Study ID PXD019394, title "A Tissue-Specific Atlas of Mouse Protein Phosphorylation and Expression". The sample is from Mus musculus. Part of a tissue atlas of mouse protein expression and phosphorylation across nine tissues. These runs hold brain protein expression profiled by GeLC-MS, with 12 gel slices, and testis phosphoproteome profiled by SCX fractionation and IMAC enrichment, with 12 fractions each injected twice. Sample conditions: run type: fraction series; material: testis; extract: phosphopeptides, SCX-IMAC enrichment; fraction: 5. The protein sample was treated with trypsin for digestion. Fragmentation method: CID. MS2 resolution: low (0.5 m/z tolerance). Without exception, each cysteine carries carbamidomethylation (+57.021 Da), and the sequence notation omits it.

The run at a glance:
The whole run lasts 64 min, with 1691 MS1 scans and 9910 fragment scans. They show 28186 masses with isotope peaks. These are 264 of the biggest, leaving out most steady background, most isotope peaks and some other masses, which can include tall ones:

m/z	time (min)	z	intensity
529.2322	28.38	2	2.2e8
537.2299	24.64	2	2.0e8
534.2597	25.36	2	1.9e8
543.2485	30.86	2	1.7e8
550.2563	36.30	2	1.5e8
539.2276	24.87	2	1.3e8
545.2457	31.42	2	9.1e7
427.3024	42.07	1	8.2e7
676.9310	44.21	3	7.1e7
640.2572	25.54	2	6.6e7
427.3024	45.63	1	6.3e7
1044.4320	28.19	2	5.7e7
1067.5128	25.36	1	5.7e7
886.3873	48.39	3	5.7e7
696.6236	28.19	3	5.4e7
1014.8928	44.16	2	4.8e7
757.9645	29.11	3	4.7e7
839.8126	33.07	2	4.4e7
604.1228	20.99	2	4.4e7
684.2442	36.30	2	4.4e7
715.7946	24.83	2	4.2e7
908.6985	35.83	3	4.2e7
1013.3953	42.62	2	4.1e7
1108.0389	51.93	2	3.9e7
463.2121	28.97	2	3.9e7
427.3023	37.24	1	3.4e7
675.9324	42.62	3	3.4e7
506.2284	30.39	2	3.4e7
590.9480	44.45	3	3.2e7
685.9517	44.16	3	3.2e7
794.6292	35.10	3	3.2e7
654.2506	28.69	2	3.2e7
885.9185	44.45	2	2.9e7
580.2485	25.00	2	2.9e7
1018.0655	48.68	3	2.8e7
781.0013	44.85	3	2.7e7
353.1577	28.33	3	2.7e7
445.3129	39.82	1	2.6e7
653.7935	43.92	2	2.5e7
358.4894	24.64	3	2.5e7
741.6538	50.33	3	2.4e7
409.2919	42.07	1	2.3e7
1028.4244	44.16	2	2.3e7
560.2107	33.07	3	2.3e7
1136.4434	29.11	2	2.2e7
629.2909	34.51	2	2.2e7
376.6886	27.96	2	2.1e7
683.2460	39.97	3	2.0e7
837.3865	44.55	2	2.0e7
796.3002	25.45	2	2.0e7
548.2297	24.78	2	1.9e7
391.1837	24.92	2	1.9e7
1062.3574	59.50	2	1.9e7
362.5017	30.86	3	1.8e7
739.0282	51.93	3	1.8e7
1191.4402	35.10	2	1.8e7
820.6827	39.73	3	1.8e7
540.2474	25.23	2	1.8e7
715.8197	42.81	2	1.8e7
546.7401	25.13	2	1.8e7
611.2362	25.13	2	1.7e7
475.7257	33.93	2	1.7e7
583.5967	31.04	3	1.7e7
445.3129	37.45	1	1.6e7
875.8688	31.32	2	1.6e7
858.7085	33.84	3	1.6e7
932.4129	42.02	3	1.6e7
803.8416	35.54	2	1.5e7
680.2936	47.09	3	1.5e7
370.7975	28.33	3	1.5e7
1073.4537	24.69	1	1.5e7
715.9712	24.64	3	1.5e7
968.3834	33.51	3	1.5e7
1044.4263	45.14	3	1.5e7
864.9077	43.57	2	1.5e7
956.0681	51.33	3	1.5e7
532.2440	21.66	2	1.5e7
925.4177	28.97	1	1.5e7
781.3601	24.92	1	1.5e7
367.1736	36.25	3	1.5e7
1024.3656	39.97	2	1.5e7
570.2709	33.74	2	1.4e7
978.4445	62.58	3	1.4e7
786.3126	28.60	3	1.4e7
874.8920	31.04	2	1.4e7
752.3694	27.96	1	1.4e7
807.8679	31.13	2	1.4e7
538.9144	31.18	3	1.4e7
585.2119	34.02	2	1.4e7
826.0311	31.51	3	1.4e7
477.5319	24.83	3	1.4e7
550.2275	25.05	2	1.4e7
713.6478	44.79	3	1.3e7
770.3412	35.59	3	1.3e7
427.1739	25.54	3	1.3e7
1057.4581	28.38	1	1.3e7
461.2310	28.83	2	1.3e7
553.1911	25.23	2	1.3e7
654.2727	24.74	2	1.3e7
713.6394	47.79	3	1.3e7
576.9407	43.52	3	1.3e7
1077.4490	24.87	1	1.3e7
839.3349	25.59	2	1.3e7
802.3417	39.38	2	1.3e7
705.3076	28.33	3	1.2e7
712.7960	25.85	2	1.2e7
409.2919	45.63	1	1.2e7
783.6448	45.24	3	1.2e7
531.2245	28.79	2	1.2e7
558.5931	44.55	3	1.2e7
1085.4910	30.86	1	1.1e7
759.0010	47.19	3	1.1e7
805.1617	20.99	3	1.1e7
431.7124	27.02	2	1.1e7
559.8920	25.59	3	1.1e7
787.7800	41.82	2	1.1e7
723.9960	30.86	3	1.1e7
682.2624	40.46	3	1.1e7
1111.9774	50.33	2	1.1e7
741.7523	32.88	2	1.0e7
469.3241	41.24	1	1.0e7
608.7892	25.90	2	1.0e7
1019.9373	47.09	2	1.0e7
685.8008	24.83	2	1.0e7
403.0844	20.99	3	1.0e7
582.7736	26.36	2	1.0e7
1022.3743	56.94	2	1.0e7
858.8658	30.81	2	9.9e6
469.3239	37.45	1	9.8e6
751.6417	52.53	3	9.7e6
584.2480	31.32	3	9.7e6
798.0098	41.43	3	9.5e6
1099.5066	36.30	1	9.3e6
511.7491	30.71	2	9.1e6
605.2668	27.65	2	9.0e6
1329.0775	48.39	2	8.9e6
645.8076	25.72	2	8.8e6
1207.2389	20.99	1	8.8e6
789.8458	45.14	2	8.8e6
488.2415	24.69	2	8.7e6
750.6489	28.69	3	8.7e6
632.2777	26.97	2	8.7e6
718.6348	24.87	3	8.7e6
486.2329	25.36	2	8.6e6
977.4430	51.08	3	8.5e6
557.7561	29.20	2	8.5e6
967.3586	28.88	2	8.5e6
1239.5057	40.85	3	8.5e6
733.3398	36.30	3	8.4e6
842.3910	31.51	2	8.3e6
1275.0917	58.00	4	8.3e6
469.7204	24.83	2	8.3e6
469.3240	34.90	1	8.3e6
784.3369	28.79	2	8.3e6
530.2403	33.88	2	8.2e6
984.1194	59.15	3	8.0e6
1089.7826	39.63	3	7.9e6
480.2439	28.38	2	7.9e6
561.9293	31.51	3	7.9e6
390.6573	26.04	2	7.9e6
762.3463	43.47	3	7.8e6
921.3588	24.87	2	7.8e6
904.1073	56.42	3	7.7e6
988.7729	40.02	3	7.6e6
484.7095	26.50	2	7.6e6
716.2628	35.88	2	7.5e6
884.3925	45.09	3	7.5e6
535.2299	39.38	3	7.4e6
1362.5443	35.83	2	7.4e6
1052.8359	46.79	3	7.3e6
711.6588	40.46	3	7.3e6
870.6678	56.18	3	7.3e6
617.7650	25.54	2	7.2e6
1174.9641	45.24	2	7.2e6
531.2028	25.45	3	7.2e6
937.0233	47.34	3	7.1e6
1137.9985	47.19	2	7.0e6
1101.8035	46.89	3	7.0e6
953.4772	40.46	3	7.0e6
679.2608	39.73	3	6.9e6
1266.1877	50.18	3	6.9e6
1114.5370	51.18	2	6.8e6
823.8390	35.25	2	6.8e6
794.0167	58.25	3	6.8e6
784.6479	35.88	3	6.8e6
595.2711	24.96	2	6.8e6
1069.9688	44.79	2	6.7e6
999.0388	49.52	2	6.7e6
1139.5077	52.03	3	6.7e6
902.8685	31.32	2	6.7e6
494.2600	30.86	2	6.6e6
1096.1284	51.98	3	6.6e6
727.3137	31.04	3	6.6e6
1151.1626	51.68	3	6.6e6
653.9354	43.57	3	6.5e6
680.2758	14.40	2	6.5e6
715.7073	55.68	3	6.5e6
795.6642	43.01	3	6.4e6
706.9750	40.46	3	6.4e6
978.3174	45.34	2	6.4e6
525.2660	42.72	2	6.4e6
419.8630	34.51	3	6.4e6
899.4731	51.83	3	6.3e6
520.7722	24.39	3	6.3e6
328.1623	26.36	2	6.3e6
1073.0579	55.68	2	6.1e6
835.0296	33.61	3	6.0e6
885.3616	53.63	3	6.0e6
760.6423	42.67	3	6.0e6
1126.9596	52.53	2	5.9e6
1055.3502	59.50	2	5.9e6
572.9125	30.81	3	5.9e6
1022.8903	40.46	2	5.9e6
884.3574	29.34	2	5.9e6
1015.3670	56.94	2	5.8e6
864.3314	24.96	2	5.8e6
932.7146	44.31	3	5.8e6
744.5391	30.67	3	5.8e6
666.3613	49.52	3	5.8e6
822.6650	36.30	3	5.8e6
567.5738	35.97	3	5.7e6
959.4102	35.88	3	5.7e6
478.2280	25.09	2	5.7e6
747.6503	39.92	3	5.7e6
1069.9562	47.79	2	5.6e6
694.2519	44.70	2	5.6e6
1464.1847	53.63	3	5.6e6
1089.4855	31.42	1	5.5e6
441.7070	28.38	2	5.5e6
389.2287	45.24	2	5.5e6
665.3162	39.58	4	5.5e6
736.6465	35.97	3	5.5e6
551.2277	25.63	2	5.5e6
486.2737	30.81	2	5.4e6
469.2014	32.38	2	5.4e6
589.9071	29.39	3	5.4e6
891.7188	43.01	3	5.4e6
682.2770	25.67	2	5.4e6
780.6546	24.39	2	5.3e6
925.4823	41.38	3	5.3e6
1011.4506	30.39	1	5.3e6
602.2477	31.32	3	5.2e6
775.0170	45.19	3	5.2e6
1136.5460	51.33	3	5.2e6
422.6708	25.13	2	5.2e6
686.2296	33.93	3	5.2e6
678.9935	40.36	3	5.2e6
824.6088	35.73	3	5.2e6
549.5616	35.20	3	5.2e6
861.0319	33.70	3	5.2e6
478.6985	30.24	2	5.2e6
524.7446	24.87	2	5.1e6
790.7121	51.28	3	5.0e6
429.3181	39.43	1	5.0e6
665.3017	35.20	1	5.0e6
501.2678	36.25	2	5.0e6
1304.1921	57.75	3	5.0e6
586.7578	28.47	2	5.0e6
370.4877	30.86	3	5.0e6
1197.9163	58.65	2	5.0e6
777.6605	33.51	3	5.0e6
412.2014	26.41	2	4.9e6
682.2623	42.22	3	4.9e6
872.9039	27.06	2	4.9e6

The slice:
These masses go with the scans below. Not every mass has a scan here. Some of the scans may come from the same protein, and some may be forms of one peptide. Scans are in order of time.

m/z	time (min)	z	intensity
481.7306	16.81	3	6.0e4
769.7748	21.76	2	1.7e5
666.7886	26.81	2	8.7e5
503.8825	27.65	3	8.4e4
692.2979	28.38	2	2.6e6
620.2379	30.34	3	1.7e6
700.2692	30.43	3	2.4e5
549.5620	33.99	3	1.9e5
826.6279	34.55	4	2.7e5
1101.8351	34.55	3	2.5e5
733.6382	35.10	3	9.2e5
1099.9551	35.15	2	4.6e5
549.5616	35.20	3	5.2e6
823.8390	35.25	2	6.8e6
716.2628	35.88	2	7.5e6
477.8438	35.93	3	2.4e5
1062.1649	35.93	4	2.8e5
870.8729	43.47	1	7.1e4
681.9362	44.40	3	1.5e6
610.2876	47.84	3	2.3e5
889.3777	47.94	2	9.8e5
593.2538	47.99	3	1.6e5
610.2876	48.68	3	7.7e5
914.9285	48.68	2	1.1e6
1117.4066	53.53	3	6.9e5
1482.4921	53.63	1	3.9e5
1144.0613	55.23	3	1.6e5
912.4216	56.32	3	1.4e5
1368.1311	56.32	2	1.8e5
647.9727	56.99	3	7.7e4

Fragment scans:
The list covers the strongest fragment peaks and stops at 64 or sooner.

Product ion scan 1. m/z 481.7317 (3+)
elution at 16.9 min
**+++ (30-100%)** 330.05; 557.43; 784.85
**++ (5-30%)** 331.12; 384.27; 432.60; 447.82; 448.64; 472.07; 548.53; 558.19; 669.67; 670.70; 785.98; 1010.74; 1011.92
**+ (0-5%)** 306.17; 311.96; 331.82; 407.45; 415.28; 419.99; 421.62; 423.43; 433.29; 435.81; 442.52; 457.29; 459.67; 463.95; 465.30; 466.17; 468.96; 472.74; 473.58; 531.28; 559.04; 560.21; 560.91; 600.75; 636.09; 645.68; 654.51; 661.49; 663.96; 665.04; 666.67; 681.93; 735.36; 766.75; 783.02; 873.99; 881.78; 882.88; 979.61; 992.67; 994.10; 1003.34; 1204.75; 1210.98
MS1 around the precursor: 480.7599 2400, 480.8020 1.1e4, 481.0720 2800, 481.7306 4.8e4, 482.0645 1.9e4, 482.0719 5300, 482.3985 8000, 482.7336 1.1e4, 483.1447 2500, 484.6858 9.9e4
What it could be: no reliable match

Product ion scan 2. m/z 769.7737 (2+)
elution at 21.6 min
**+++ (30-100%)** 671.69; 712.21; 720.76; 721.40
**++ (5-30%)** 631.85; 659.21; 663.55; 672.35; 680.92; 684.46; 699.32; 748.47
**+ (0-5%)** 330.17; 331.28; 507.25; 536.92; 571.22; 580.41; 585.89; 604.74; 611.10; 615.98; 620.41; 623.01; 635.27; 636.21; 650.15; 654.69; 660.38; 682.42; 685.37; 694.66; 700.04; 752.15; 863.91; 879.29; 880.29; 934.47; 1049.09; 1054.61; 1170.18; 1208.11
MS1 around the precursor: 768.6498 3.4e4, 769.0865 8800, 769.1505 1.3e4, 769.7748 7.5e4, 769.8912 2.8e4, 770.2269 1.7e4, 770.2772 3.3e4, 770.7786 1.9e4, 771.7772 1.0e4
What it could be: no reliable match

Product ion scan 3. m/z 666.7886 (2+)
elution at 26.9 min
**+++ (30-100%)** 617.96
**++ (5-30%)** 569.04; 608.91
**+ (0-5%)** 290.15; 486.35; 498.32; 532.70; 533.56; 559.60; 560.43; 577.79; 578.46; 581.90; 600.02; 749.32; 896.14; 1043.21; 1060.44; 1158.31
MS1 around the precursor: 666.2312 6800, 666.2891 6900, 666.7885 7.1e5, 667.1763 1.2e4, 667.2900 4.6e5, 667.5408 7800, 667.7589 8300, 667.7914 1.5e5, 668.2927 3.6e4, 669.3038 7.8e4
What it could be:
  VAS(+79.97)VSRS(+79.97)PVDR | 0.80
  VAS(+79.97)VS(+79.97)RSPVDR | 0.15
Annotation for the leading candidate: 486.35 [y4]; 498.32 [y8(2+)]; 532.70 [y9-98(2+)]; 581.90 [y9(2+)]; 617.96 [p-98(2+)]; 749.32 [b7-98]; 896.14 [y7]; 1060.44 [b10-98]; 1158.31 [b10]

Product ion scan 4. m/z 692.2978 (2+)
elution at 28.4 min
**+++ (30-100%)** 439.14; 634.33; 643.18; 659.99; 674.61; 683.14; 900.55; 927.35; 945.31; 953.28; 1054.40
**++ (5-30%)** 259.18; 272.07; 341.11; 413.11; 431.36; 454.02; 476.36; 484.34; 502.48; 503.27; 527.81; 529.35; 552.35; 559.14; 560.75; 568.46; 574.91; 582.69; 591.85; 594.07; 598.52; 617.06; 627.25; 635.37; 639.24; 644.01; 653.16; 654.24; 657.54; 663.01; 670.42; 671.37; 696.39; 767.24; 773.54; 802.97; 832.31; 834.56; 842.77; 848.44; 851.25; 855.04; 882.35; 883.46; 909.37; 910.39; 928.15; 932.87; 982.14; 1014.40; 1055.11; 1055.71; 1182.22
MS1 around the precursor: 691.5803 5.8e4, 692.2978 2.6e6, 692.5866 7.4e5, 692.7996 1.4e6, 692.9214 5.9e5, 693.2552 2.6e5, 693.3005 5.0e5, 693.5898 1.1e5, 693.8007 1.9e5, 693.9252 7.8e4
What it could be:
  NSGATADAGSIS(+79.97)PR | 0.99
Annotation: 272.07 [y2]; 341.11 [y3-98]; 413.11 [b5-18]; 439.14 [y3]; 527.81 [y10(2+)]; 582.69 [y12-18(2+)]; 591.85 [y12(2+)]; 617.06 [b7]; 639.24 [y5]; 643.18 [p-98(2+)]; 683.14 [p-18(2+)]; 767.24 [y7]; 832.31 [b10]; 882.35 [y8]; 883.46 [y8 13C]; 927.35 [b11-18]; 945.31 [b11]; 953.28 [y9]; 1014.40 [b12-98]; 1054.40 [y10]

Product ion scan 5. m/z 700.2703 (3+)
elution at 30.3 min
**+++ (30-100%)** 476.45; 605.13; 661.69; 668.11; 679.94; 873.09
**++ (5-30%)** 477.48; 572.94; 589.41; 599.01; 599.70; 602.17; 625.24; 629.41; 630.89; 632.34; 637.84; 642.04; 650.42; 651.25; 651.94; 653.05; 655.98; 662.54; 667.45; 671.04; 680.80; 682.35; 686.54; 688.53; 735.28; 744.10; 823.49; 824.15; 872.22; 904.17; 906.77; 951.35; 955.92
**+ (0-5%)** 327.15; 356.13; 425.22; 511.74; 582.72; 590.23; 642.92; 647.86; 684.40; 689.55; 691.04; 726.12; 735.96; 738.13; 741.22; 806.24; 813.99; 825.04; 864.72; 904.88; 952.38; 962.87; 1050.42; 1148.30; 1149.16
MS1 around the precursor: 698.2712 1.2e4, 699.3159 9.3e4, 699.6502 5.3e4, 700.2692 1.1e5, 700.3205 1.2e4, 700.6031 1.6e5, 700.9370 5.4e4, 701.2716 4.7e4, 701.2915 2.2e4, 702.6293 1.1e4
What it could be:
  STS(+79.97)PCQT(+79.97)PEPDNEAHIR | 0.80
  S(+79.97)TSPCQT(+79.97)PEPDNEAHIR | 0.10
Annotation for the leading candidate: 356.13 [b3]; 425.22 [y3]; 476.45 [y8(2+)]; 589.41 [y10(2+)]; 605.13 [y15-98(3+)]; 625.24 [y5]; 630.89 [y11-98(2+)]; 637.84 [y15(3+)]; 679.94 [y11(2+)]; 741.22 [b6]; 744.10 [y12(2+)]; 823.49 [y14-98(2+)]; 824.15 [y13(2+) or b7-98]; 872.22 [y14(2+)]; 904.17 [b7-18]; 951.35 [y8]; 952.38 [y8 13C]; 955.92 [y15(2+)]; 962.87 [b16(2+)]; 1050.42 [b9-98]; 1148.30 [b9]; 1149.16 [b9 13C]

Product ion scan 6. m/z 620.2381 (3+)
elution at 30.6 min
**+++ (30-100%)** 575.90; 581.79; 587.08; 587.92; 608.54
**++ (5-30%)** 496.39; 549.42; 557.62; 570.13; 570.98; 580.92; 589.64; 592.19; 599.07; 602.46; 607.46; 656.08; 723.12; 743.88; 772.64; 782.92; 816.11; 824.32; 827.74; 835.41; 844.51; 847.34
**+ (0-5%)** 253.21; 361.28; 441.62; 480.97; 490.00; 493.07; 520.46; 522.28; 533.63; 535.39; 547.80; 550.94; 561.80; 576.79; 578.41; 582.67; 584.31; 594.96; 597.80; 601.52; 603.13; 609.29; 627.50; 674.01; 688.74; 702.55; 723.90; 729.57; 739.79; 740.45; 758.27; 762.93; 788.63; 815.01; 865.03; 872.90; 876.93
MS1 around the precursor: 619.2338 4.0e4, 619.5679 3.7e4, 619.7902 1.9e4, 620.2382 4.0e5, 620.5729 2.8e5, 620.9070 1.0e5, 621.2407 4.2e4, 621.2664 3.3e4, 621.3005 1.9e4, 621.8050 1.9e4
What it could be:
  GNGSGGS(+79.97)RENST(+79.97)VDFSK | 0.35
  GNGSGGS(+79.97)RENS(+79.97)TVDFSK | 0.30
  GNGSGGSRENS(+79.97)T(+79.97)VDFSK | 0.10
  GNGSGGS(+79.97)RENSTVDFS(+79.97)K | 0.10
Annotation for the leading candidate: 816.11 [y14(2+)]; 835.41 [y15-18(2+)]; 844.51 [y15(2+)]

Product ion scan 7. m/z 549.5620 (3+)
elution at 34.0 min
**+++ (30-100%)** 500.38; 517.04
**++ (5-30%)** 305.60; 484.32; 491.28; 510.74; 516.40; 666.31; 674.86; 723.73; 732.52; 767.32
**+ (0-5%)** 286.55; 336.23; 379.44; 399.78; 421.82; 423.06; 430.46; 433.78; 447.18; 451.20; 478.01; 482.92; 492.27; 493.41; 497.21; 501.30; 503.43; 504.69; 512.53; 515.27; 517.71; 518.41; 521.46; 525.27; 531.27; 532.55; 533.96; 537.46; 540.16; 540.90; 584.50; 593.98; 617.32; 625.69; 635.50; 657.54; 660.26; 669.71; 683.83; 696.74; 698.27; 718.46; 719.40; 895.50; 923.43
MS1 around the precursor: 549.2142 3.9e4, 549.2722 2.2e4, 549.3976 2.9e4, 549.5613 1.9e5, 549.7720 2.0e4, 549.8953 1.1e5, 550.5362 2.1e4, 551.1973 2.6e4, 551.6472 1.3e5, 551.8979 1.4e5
What it could be:
  ISDS(+79.97)ES(+79.97)EELPKPR | 0.98
Annotation: 517.04 [p-98(3+)]; 518.41 [y8(2+)]; 617.32 [y10-98(2+)]; 666.31 [y10(2+)]; 674.86 [y11-98(2+)]; 718.46 [y12-98(2+)]; 723.73 [y11(2+)]; 767.32 [y12(2+)]

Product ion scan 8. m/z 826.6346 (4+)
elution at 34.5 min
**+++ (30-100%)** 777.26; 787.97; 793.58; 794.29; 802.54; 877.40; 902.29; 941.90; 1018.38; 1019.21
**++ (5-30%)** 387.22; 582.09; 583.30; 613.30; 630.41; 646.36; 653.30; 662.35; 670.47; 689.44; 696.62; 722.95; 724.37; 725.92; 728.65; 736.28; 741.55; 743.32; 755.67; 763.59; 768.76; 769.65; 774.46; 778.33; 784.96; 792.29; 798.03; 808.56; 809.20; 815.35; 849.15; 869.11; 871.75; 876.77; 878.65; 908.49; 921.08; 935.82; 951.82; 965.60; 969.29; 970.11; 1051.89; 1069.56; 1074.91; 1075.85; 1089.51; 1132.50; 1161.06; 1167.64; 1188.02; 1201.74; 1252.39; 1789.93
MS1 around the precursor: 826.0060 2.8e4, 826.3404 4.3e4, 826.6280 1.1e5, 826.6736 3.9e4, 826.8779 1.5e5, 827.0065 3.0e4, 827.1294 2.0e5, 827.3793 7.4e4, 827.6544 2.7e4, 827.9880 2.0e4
What it could be:
  GGPVVATAASTAGGTS(+79.97)PVSSSSAASS(+79.97)PSSGRAPGAAK | 0.45
  GGPVVATAASTAGGTS(+79.97)PVSSSSAASSPSS(+79.97)GRAPGAAK | 0.10
  GGPVVATAASTAGGTS(+79.97)PVSSSSAASSPS(+79.97)SGRAPGAAK | 0.10
  GGPVVATAASTAGGT(+79.97)SPVSSSSAASS(+79.97)PSSGRAPGAAK | 0.05
Annotation for the leading candidate: 613.30 [y14-98(2+)]; 653.30 [b8]; 662.35 [y14(2+)]; 670.47 [y7]; 724.37 [b9]; 741.55 [y16(2+)]; 755.67 [y24(3+)]; 774.46 [y25(3+)]; 784.96 [y17(2+)]; 802.54 [p-98(4+)]; 871.75 [y19(2+)]; 941.90 [y31(3+) or b23-98(2+)]; 965.60 [b12-18 or y32(3+)]; 1132.50 [y24(2+)]; 1161.06 [y25(2+)]; 1201.74 [b27(2+)]; 1252.39 [y13]

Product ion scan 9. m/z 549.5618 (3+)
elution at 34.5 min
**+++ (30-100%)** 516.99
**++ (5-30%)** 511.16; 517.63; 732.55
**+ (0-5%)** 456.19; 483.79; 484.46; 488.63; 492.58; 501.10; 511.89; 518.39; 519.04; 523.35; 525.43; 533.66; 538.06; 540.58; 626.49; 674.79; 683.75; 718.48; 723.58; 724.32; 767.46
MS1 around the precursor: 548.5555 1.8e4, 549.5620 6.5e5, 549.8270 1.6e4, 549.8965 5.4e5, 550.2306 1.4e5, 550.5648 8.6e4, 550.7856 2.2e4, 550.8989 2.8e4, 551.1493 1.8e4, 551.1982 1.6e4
What it could be:
  ISDS(+79.97)ES(+79.97)EELPKPR | 0.40
  IS(+79.97)DSES(+79.97)EELPKPR | 0.40
  IS(+79.97)DS(+79.97)ESEELPKPR | 0.05
Annotation for the leading candidate: 516.99 [p-98(3+)]; 674.79 [y11-98(2+)]; 718.48 [y12-98(2+)]; 767.46 [y12(2+)]

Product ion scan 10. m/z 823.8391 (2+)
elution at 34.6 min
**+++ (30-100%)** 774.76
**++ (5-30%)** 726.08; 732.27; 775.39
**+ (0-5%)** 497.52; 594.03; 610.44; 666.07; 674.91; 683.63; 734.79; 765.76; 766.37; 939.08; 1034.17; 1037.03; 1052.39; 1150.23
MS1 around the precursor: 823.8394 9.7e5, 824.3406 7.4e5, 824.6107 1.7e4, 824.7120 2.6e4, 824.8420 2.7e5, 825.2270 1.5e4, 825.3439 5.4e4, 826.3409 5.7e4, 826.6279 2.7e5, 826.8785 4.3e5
What it could be:
  ISDS(+79.97)ES(+79.97)EELPKPR | 0.35
  IS(+79.97)DS(+79.97)ESEELPKPR | 0.30
  IS(+79.97)DSES(+79.97)EELPKPR | 0.20
Annotation for the leading candidate: 497.52 [y4]; 610.44 [y5]; 774.76 [p-98(2+)]; 1052.39 [b9-98]; 1150.23 [b9]

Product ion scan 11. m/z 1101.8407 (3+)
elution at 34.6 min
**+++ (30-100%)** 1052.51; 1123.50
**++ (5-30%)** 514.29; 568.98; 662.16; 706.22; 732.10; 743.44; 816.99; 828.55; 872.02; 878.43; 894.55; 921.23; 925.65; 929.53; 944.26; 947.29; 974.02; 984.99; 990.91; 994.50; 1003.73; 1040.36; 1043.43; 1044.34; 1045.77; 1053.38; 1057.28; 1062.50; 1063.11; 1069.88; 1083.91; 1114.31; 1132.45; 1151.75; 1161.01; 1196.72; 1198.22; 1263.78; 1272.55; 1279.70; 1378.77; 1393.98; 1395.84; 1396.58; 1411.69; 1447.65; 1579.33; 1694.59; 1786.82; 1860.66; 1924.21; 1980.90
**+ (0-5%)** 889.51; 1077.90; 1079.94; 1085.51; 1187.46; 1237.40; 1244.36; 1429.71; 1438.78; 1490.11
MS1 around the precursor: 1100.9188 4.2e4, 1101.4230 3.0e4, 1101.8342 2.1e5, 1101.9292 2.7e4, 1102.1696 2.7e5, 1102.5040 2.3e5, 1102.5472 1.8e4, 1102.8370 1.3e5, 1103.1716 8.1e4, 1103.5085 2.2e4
What it could be:
  GGPVVATAASTAGGTS(+79.97)PVSSSSAASS(+79.97)PSSGRAPGAAK | 0.30
  GGPVVATAASTAGGTS(+79.97)PVSSSSAAS(+79.97)SPSSGRAPGAAK | 0.20
  GGPVVATAASTAGGTS(+79.97)PVSSSSAASSPS(+79.97)SGRAPGAAK | 0.10
  GGPVVATAASTAGGTS(+79.97)PVSSSSAASSPSS(+79.97)GRAPGAAK | 0.10
Annotation for the leading candidate: 514.29 [y6]; 828.55 [y18(2+)]; 872.02 [y19(2+)]; 894.55 [b11-18]; 990.91 [b23(2+)]; 1040.36 [b13]; 1083.91 [y24-98(2+)]; 1123.50 [y24-18(2+)]; 1132.45 [y24(2+)]; 1161.01 [y25(2+)]; 1187.46 [y26-18(2+)]; 1198.22 [y27-98(2+)]; 1395.84 [b31(2+)]; 1438.78 [y32-18(2+)]; 1447.65 [y32(2+)]; 1579.33 [b36(2+)]; 1980.90 [b23]

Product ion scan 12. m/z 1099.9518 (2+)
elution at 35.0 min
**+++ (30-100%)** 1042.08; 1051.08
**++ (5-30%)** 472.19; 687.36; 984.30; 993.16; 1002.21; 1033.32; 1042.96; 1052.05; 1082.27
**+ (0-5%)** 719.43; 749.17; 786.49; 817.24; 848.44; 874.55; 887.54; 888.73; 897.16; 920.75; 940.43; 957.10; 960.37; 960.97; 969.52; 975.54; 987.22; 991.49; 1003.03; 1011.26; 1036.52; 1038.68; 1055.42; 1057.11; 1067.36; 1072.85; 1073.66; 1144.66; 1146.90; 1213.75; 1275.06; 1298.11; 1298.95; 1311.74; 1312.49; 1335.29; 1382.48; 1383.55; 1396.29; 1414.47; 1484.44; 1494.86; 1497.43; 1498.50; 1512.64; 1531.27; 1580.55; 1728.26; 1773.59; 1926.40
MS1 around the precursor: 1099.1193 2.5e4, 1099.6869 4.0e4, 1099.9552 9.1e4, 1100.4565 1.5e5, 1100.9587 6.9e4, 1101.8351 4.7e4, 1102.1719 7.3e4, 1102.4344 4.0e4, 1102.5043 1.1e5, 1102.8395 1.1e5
What it could be:
  FNGSS(+79.97)EDAS(+79.97)QETVSKPSLR | 0.90
  FNGS(+79.97)SEDAS(+79.97)QETVSKPSLR | 0.10
Annotation for the leading candidate: 472.19 [y4]; 687.36 [y6]; 817.24 [b7]; 887.54 [y8]; 888.73 [y8 13C]; 897.16 [y15(2+)]; 969.52 [y17(2+)]; 1051.08 [p-98(2+)]; 1144.66 [y10]; 1382.48 [y12]; 1383.55 [y12 13C]; 1396.29 [b12-17]; 1414.47 [b13-98]

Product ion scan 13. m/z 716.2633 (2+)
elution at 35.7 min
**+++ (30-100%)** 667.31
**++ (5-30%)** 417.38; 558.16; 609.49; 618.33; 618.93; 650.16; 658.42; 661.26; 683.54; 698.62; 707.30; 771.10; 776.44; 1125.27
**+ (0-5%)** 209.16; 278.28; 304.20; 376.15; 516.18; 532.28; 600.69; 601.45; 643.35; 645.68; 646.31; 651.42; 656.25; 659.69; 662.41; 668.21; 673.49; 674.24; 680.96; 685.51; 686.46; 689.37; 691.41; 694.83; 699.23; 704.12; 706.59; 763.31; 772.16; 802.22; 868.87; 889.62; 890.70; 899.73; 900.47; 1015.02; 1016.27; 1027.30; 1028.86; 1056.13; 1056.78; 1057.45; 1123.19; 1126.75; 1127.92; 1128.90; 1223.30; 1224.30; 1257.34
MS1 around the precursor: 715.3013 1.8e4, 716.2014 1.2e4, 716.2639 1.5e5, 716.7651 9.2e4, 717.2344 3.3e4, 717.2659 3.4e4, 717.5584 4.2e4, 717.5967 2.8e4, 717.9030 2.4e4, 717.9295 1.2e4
What it could be:
  AHS(+79.97)S(+79.97)LDEDLER | 0.99
Annotation: 209.16 [b2]; 278.28 [b3-98]; 304.20 [y2]; 376.15 [b3]; 417.38 [y3]; 532.28 [y4]; 558.16 [b5-98]; 643.35 [y5-18]; 656.25 [b5]; 661.26 [y5]; 662.41 [y5 13C]; 667.31 [p-98(2+)]; 680.96 [y10(2+)]; 707.30 [p-18(2+)]; 771.10 [b6]; 772.16 [b6 13C]; 776.44 [y6]; 802.22 [b7-98]; 889.62 [y7]; 900.47 [b7]; 1223.30 [y9]; 1224.30 [y9 13C]; 1257.34 [b10]

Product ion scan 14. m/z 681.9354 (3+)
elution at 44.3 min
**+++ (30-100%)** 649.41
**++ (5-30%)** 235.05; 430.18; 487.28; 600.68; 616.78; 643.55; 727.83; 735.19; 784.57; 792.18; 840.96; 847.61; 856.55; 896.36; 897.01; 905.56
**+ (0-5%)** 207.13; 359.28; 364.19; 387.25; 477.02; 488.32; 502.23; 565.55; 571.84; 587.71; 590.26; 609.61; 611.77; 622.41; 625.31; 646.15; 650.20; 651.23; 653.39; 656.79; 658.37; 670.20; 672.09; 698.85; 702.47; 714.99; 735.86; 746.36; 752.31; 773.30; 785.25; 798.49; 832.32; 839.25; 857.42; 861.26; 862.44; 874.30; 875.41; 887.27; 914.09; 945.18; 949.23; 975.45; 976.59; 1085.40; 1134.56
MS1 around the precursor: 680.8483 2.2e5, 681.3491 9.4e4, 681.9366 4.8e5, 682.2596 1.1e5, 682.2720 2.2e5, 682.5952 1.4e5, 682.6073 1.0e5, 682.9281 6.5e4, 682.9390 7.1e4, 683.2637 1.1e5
What it could be:
  SFEILRGS(+79.97)DGEDSAS(+79.97)GEK | 0.55
  SFEILRGS(+79.97)DGEDS(+79.97)ASGEK | 0.40
Annotation for the leading candidate: 207.13 [a2]; 235.05 [b2]; 364.19 [b3]; 387.25 [y7(2+)]; 571.84 [b10(2+)]; 590.26 [b5]; 600.68 [y12-98(2+)]; 649.41 [p-98(3+)]; 658.37 [y6]; 727.83 [y13(2+)]; 773.30 [y7]; 784.57 [y14(2+)]; 792.18 [y15-98(2+)]; 840.96 [y15(2+)]; 856.55 [b15(2+) or y16-98(2+)]; 861.26 [y9-98]; 896.36 [y16-18(2+)]; 905.56 [y16(2+)]

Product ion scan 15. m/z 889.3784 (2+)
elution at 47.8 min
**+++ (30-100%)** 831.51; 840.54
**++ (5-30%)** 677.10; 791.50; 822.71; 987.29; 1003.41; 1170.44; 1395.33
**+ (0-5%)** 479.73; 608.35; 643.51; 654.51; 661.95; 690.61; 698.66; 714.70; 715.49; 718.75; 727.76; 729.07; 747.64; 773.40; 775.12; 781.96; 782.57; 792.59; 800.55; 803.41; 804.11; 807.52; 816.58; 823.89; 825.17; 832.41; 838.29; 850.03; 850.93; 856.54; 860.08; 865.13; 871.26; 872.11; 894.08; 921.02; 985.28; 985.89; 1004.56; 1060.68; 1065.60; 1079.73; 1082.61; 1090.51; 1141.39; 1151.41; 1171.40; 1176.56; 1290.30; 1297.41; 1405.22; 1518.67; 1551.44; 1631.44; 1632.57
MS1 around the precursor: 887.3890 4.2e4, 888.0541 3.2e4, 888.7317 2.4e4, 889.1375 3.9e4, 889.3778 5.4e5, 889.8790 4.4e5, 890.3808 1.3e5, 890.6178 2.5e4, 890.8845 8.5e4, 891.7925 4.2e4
What it could be:
  KSS(+79.97)PQS(+79.97)PDTAMDLLK | 0.90
  KS(+79.97)SPQS(+79.97)PDTAMDLLK | 0.10
Annotation for the leading candidate: 677.10 [b6-98]; 775.12 [b6]; 781.96 [y13(2+)]; 791.50 [y7]; 792.59 [y7 13C]; 840.54 [p-98(2+)]; 985.28 [y9-18]; 987.29 [b8]; 1003.41 [y9]; 1004.56 [y9 13C]; 1141.39 [b10-18]; 1170.44 [y10]; 1171.40 [y10 13C]; 1297.41 [y12-98]; 1395.33 [y12]; 1405.22 [b12]; 1551.44 [y14-98]; 1632.57 [y14-17]

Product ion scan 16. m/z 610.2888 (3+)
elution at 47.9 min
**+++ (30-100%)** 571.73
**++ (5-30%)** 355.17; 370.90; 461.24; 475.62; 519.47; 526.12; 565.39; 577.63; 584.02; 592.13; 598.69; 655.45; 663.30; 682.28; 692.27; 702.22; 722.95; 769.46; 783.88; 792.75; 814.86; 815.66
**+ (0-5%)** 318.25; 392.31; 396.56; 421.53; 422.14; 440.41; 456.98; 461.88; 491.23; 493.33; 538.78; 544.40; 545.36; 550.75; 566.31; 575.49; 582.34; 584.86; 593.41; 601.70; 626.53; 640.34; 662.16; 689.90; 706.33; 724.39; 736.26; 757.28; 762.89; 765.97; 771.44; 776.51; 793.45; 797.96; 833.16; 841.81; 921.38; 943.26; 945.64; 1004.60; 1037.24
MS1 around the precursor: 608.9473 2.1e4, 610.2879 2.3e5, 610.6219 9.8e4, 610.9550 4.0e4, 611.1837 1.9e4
What it could be:
  TVLHVLESS(+79.97)QES(+79.97)VLK | 0.75
  TVLHVLES(+79.97)SQES(+79.97)VLK | 0.15
  TVLHVLES(+79.97)S(+79.97)QESVLK | 0.05
Annotation for the leading candidate: 519.47 [y8(2+)]; 538.78 [b10-98(2+)]; 577.63 [p-98(3+)]; 655.45 [y5]; 663.30 [b6]; 792.75 [b14-98(2+) or b7]; 814.86 [y13(2+)]

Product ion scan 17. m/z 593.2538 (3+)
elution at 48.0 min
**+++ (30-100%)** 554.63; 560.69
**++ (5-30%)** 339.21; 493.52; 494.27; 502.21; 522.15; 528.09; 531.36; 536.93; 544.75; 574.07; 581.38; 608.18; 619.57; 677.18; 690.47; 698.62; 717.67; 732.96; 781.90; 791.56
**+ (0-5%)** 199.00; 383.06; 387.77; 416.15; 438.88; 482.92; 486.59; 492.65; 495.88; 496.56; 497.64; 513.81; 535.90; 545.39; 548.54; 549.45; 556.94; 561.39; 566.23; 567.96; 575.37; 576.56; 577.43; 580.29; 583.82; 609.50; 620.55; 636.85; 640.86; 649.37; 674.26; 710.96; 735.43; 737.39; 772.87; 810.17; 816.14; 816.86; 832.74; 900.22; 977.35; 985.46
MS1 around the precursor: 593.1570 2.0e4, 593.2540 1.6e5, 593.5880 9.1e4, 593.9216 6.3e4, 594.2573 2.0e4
What it could be:
  KSS(+79.97)PQS(+79.97)PDTAMDLLK | 0.95
Annotation: 339.21 [b6-98(2+)]; 493.52 [y9-18(2+)]; 495.88 [b9-98(2+)]; 502.21 [y9(2+)]; 531.36 [b10-98(2+)]; 536.93 [y10-98(2+)]; 544.75 [b9(2+)]; 560.69 [p-98(3+)]; 608.18 [b5]; 619.57 [y5]; 620.55 [y5 13C]; 649.37 [y12-98(2+)]; 677.18 [b6-98]; 690.47 [y6]; 698.62 [y12(2+)]; 732.96 [y13-98(2+)]; 781.90 [y13(2+)]; 791.56 [y7]

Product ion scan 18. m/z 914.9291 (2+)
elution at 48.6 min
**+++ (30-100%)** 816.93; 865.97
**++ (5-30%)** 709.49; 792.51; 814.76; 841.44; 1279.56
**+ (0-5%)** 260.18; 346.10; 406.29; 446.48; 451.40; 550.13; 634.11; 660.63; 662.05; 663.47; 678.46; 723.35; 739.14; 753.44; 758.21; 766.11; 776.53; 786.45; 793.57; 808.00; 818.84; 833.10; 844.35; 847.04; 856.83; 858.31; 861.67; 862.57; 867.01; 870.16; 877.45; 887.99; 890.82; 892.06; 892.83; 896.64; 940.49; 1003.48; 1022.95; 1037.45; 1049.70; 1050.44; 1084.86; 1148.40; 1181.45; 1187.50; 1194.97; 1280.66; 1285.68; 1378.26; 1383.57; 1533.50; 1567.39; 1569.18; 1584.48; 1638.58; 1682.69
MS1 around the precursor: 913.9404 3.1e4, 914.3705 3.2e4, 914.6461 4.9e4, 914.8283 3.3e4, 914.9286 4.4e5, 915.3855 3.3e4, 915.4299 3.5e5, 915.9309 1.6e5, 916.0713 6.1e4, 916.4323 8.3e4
What it could be:
  TVLHVLES(+79.97)S(+79.97)QESVLK | 0.95
Annotation: 260.18 [y2]; 663.47 [b6]; 709.49 [y12-98(2+)]; 792.51 [b7]; 793.57 [b7 13C]; 814.76 [y13(2+)]; 861.67 [b8-98]; 865.97 [p-98(2+)]; 1037.45 [y8]; 1148.40 [y9-18]; 1279.56 [y10]; 1280.66 [y11-98]; 1285.68 [b11-98]; 1383.57 [b11]; 1682.69 [b14]

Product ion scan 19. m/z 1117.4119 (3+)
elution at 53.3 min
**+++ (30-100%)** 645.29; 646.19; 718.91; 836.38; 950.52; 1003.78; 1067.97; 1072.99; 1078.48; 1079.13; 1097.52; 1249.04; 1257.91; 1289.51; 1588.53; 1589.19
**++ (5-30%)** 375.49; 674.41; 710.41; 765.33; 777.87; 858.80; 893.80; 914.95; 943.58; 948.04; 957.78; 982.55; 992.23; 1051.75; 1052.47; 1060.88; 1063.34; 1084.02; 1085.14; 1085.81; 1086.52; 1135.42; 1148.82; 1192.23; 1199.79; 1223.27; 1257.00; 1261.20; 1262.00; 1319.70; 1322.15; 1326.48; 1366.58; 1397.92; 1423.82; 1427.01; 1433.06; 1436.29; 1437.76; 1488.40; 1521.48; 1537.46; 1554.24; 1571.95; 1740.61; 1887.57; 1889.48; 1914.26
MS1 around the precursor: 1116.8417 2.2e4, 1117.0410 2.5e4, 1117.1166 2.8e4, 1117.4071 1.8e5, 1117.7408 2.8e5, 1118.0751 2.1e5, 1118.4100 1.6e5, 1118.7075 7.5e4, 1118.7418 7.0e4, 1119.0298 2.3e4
What it could be:
  WTS(+79.97)DEEDKSS(+79.97)DDDDEFPELNGPFCAER | 0.30
  WTS(+79.97)DEEDKS(+79.97)SDDDDEFPELNGPFCAER | 0.30
  WT(+79.97)SDEEDKSS(+79.97)DDDDEFPELNGPFCAER | 0.15
  WT(+79.97)SDEEDKS(+79.97)SDDDDEFPELNGPFCAER | 0.15
Annotation for the leading candidate: 645.29 [y11(2+)]; 718.91 [y12(2+)]; 836.38 [y7]; 950.52 [y8]; 957.78 [b15(2+)]; 982.55 [b16-98(2+)]; 1063.34 [y9]; 1085.14 [p-98(3+)]; 1135.42 [b18-18(2+)]; 1249.04 [b20-18(2+)]; 1257.91 [b20(2+)]; 1262.00 [y21(2+)]; 1289.51 [y11]; 1488.40 [b24(2+)]; 1537.46 [b12-18]; 1588.53 [b26(2+)]; 1914.26 [b15]

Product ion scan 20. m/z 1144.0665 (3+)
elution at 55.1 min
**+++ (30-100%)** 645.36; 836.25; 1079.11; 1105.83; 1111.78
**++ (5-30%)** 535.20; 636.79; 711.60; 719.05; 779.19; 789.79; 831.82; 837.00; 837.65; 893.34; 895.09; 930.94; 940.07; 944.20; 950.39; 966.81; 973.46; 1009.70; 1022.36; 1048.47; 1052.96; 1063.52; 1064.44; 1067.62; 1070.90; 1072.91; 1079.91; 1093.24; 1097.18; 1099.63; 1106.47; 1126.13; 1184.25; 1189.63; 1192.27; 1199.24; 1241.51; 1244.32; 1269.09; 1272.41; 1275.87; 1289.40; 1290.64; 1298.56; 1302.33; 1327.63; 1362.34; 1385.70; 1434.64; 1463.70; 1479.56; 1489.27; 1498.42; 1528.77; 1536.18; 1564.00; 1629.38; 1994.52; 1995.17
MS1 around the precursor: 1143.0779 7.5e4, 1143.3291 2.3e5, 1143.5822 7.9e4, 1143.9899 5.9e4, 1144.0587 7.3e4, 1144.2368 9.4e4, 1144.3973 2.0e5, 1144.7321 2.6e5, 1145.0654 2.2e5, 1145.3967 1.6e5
What it could be:
  WTS(+79.97)DEEDKS(+79.97)S(+79.97)DDDDEFPELNGPFCAER | 0.55
  WT(+79.97)SDEEDKS(+79.97)S(+79.97)DDDDEFPELNGPFCAER | 0.30
  WT(+79.97)S(+79.97)DEEDKSS(+79.97)DDDDEFPELNGPFCAER | 0.05
  WT(+79.97)S(+79.97)DEEDKS(+79.97)SDDDDEFPELNGPFCAER | 0.05
Annotation for the leading candidate: 535.20 [y4]; 645.36 [y11(2+)]; 711.60 [b11-98(2+)]; 719.05 [y12(2+)]; 779.19 [y6]; 831.82 [y14-18(2+)]; 836.25 [y7]; 950.39 [y8]; 973.46 [b8-98]; 1022.36 [b16-98(2+)]; 1063.52 [y9]; 1070.90 [b17-98(2+)]; 1097.18 [y18(2+)]; 1111.78 [p-98(3+)]; 1184.25 [b18(2+)]; 1192.27 [y10 or b19-98(2+)]; 1244.32 [y20(2+)]; 1272.41 [y11-17]; 1289.40 [y11]; 1302.33 [y21(2+)]; 1528.77 [b24(2+)]; 1564.00 [b25(2+)]; 1994.52 [b15]

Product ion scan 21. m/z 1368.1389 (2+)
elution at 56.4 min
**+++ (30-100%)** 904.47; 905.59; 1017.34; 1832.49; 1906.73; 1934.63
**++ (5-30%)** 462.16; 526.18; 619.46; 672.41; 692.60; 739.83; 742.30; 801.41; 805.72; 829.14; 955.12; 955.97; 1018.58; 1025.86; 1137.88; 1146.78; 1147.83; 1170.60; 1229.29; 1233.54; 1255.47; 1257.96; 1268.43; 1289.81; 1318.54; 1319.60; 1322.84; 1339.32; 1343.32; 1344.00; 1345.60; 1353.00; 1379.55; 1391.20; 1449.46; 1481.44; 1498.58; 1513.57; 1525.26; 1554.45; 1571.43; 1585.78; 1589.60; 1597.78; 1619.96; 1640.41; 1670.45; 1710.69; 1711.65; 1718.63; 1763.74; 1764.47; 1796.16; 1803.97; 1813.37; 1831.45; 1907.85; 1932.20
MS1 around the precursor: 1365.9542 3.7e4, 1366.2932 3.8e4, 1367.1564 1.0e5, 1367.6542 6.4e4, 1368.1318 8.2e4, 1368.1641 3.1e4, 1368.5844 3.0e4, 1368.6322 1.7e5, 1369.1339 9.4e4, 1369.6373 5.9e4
What it could be:
  SDGFVYCPVNDATYEIPDFSPTIK | 0.90
Annotation: 829.14 [b7]; 904.47 [y8]; 905.59 [y8 13C]; 1017.34 [y9]; 1481.44 [y13]; 1571.43 [b14-18]; 1589.60 [b14]; 1710.69 [y15]; 1711.65 [y15 13C]; 1718.63 [b15]; 1906.73 [y17]; 1907.85 [y17 13C]

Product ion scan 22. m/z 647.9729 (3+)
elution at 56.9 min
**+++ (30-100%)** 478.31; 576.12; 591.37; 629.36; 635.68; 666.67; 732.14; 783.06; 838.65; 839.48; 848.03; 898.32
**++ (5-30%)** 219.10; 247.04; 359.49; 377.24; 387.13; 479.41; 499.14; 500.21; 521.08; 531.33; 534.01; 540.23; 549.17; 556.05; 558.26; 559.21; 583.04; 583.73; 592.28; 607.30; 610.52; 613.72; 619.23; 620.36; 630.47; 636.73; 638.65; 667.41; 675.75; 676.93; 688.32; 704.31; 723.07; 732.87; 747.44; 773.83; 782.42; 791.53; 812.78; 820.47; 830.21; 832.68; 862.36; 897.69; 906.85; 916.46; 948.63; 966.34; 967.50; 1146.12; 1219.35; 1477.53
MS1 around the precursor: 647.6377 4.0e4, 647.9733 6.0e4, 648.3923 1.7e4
What it could be:
  DMATETDDSLASILTETK as its M+1 isotope | 0.99
Annotation: 219.10 [a2]; 247.04 [b2]; 377.24 [y3]; 478.31 [y4]; 479.41 [y4 13C]; 540.23 [b10(2+)]; 576.12 [b11(2+)]; 591.37 [y5]; 592.28 [y5 13C]; 619.23 [b12(2+)]; 666.67 [b13-18(2+)]; 675.75 [b13(2+)]; 704.31 [y6]; 732.14 [b14(2+)]; 773.83 [b15-18(2+)]; 783.06 [b15(2+)]; 791.53 [y7]; 812.78 [y15(2+)]; 838.65 [b16-18(2+)]; 848.03 [y16(2+)]; 898.32 [b17(2+)]; 966.34 [b9]; 967.50 [b9 13C]

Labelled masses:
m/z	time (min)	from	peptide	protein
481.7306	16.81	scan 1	not assigned	-
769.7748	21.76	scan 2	not assigned	-
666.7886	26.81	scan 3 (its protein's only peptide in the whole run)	VAS(+79.97)VSRS(+79.97)PVDR (site uncertain)	Cenpc (rests on one peptide)
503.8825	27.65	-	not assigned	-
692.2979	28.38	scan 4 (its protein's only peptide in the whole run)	NSGATADAGSIS(+79.97)PR	Ercc5 (rests on one peptide)
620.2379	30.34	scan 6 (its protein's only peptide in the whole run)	GNGSGGS(+79.97)RENST(+79.97)VDFSK (site uncertain)	Slc4a7 (rests on one peptide)
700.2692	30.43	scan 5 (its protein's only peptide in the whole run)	STS(+79.97)PCQT(+79.97)PEPDNEAHIR (site uncertain)	Usp20 (rests on one peptide)
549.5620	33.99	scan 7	ISDS(+79.97)ES(+79.97)EELPKPR	Iws1
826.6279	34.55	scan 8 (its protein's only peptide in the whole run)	GGPVVATAASTAGGTS(+79.97)PVSSSSAASS(+79.97)PSSGRAPGAAK (only a guess)	Klf16, if the peptide is right (rests on one peptide)
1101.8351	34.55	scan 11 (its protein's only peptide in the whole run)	GGPVVATAASTAGGTS(+79.97)PVSSSSAASS(+79.97)PSSGRAPGAAK (only a guess)	Klf16, if the peptide is right (rests on one peptide)
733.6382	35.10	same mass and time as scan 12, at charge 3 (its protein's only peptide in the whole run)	FNGSS(+79.97)EDAS(+79.97)QETVSKPSLR (site uncertain)	Mcm6 (rests on one peptide)
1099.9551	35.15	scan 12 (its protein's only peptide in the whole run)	FNGSS(+79.97)EDAS(+79.97)QETVSKPSLR (site uncertain)	Mcm6 (rests on one peptide)
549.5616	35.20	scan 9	ISDS(+79.97)ES(+79.97)EELPKPR (site uncertain)	Iws1
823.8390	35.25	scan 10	ISDS(+79.97)ES(+79.97)EELPKPR (site uncertain)	Iws1
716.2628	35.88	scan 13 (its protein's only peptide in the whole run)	AHS(+79.97)S(+79.97)LDEDLER	Tex14 (rests on one peptide)
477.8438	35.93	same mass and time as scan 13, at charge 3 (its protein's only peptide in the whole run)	AHS(+79.97)S(+79.97)LDEDLER	Tex14 (rests on one peptide)
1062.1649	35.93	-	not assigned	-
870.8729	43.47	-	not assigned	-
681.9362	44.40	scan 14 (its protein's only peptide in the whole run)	SFEILRGS(+79.97)DGEDSAS(+79.97)GEK (site uncertain)	Espl1 (rests on one peptide)
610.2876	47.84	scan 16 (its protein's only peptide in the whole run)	TVLHVLESS(+79.97)QES(+79.97)VLK (site uncertain)	Hormad1 (rests on one peptide)
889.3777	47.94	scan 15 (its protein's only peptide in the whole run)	KSS(+79.97)PQS(+79.97)PDTAMDLLK (site uncertain)	Hmgxb4 (rests on one peptide)
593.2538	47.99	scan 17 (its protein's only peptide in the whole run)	KSS(+79.97)PQS(+79.97)PDTAMDLLK	Hmgxb4 (rests on one peptide)
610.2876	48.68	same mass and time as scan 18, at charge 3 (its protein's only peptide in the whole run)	TVLHVLES(+79.97)S(+79.97)QESVLK	Hormad1 (rests on one peptide)
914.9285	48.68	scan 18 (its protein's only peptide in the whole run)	TVLHVLES(+79.97)S(+79.97)QESVLK	Hormad1 (rests on one peptide)
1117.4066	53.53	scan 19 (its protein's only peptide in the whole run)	WTS(+79.97)DEEDKSS(+79.97)DDDDEFPELNGPFCAER (site uncertain)	Lrrc46 (rests on one peptide)
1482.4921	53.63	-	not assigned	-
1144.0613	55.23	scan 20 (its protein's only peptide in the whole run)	WTS(+79.97)DEEDKS(+79.97)S(+79.97)DDDDEFPELNGPFCAER (site uncertain)	Lrrc46 (rests on one peptide)
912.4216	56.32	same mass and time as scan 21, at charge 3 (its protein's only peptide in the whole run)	SDGFVYCPVNDATYEIPDFSPTIK	Wdr19 (rests on one peptide)
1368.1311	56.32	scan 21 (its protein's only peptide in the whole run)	SDGFVYCPVNDATYEIPDFSPTIK	Wdr19 (rests on one peptide)
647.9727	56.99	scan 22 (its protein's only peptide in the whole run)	DMATETDDSLASILTETK as its M+1 isotope	Tdrkh (rests on one peptide)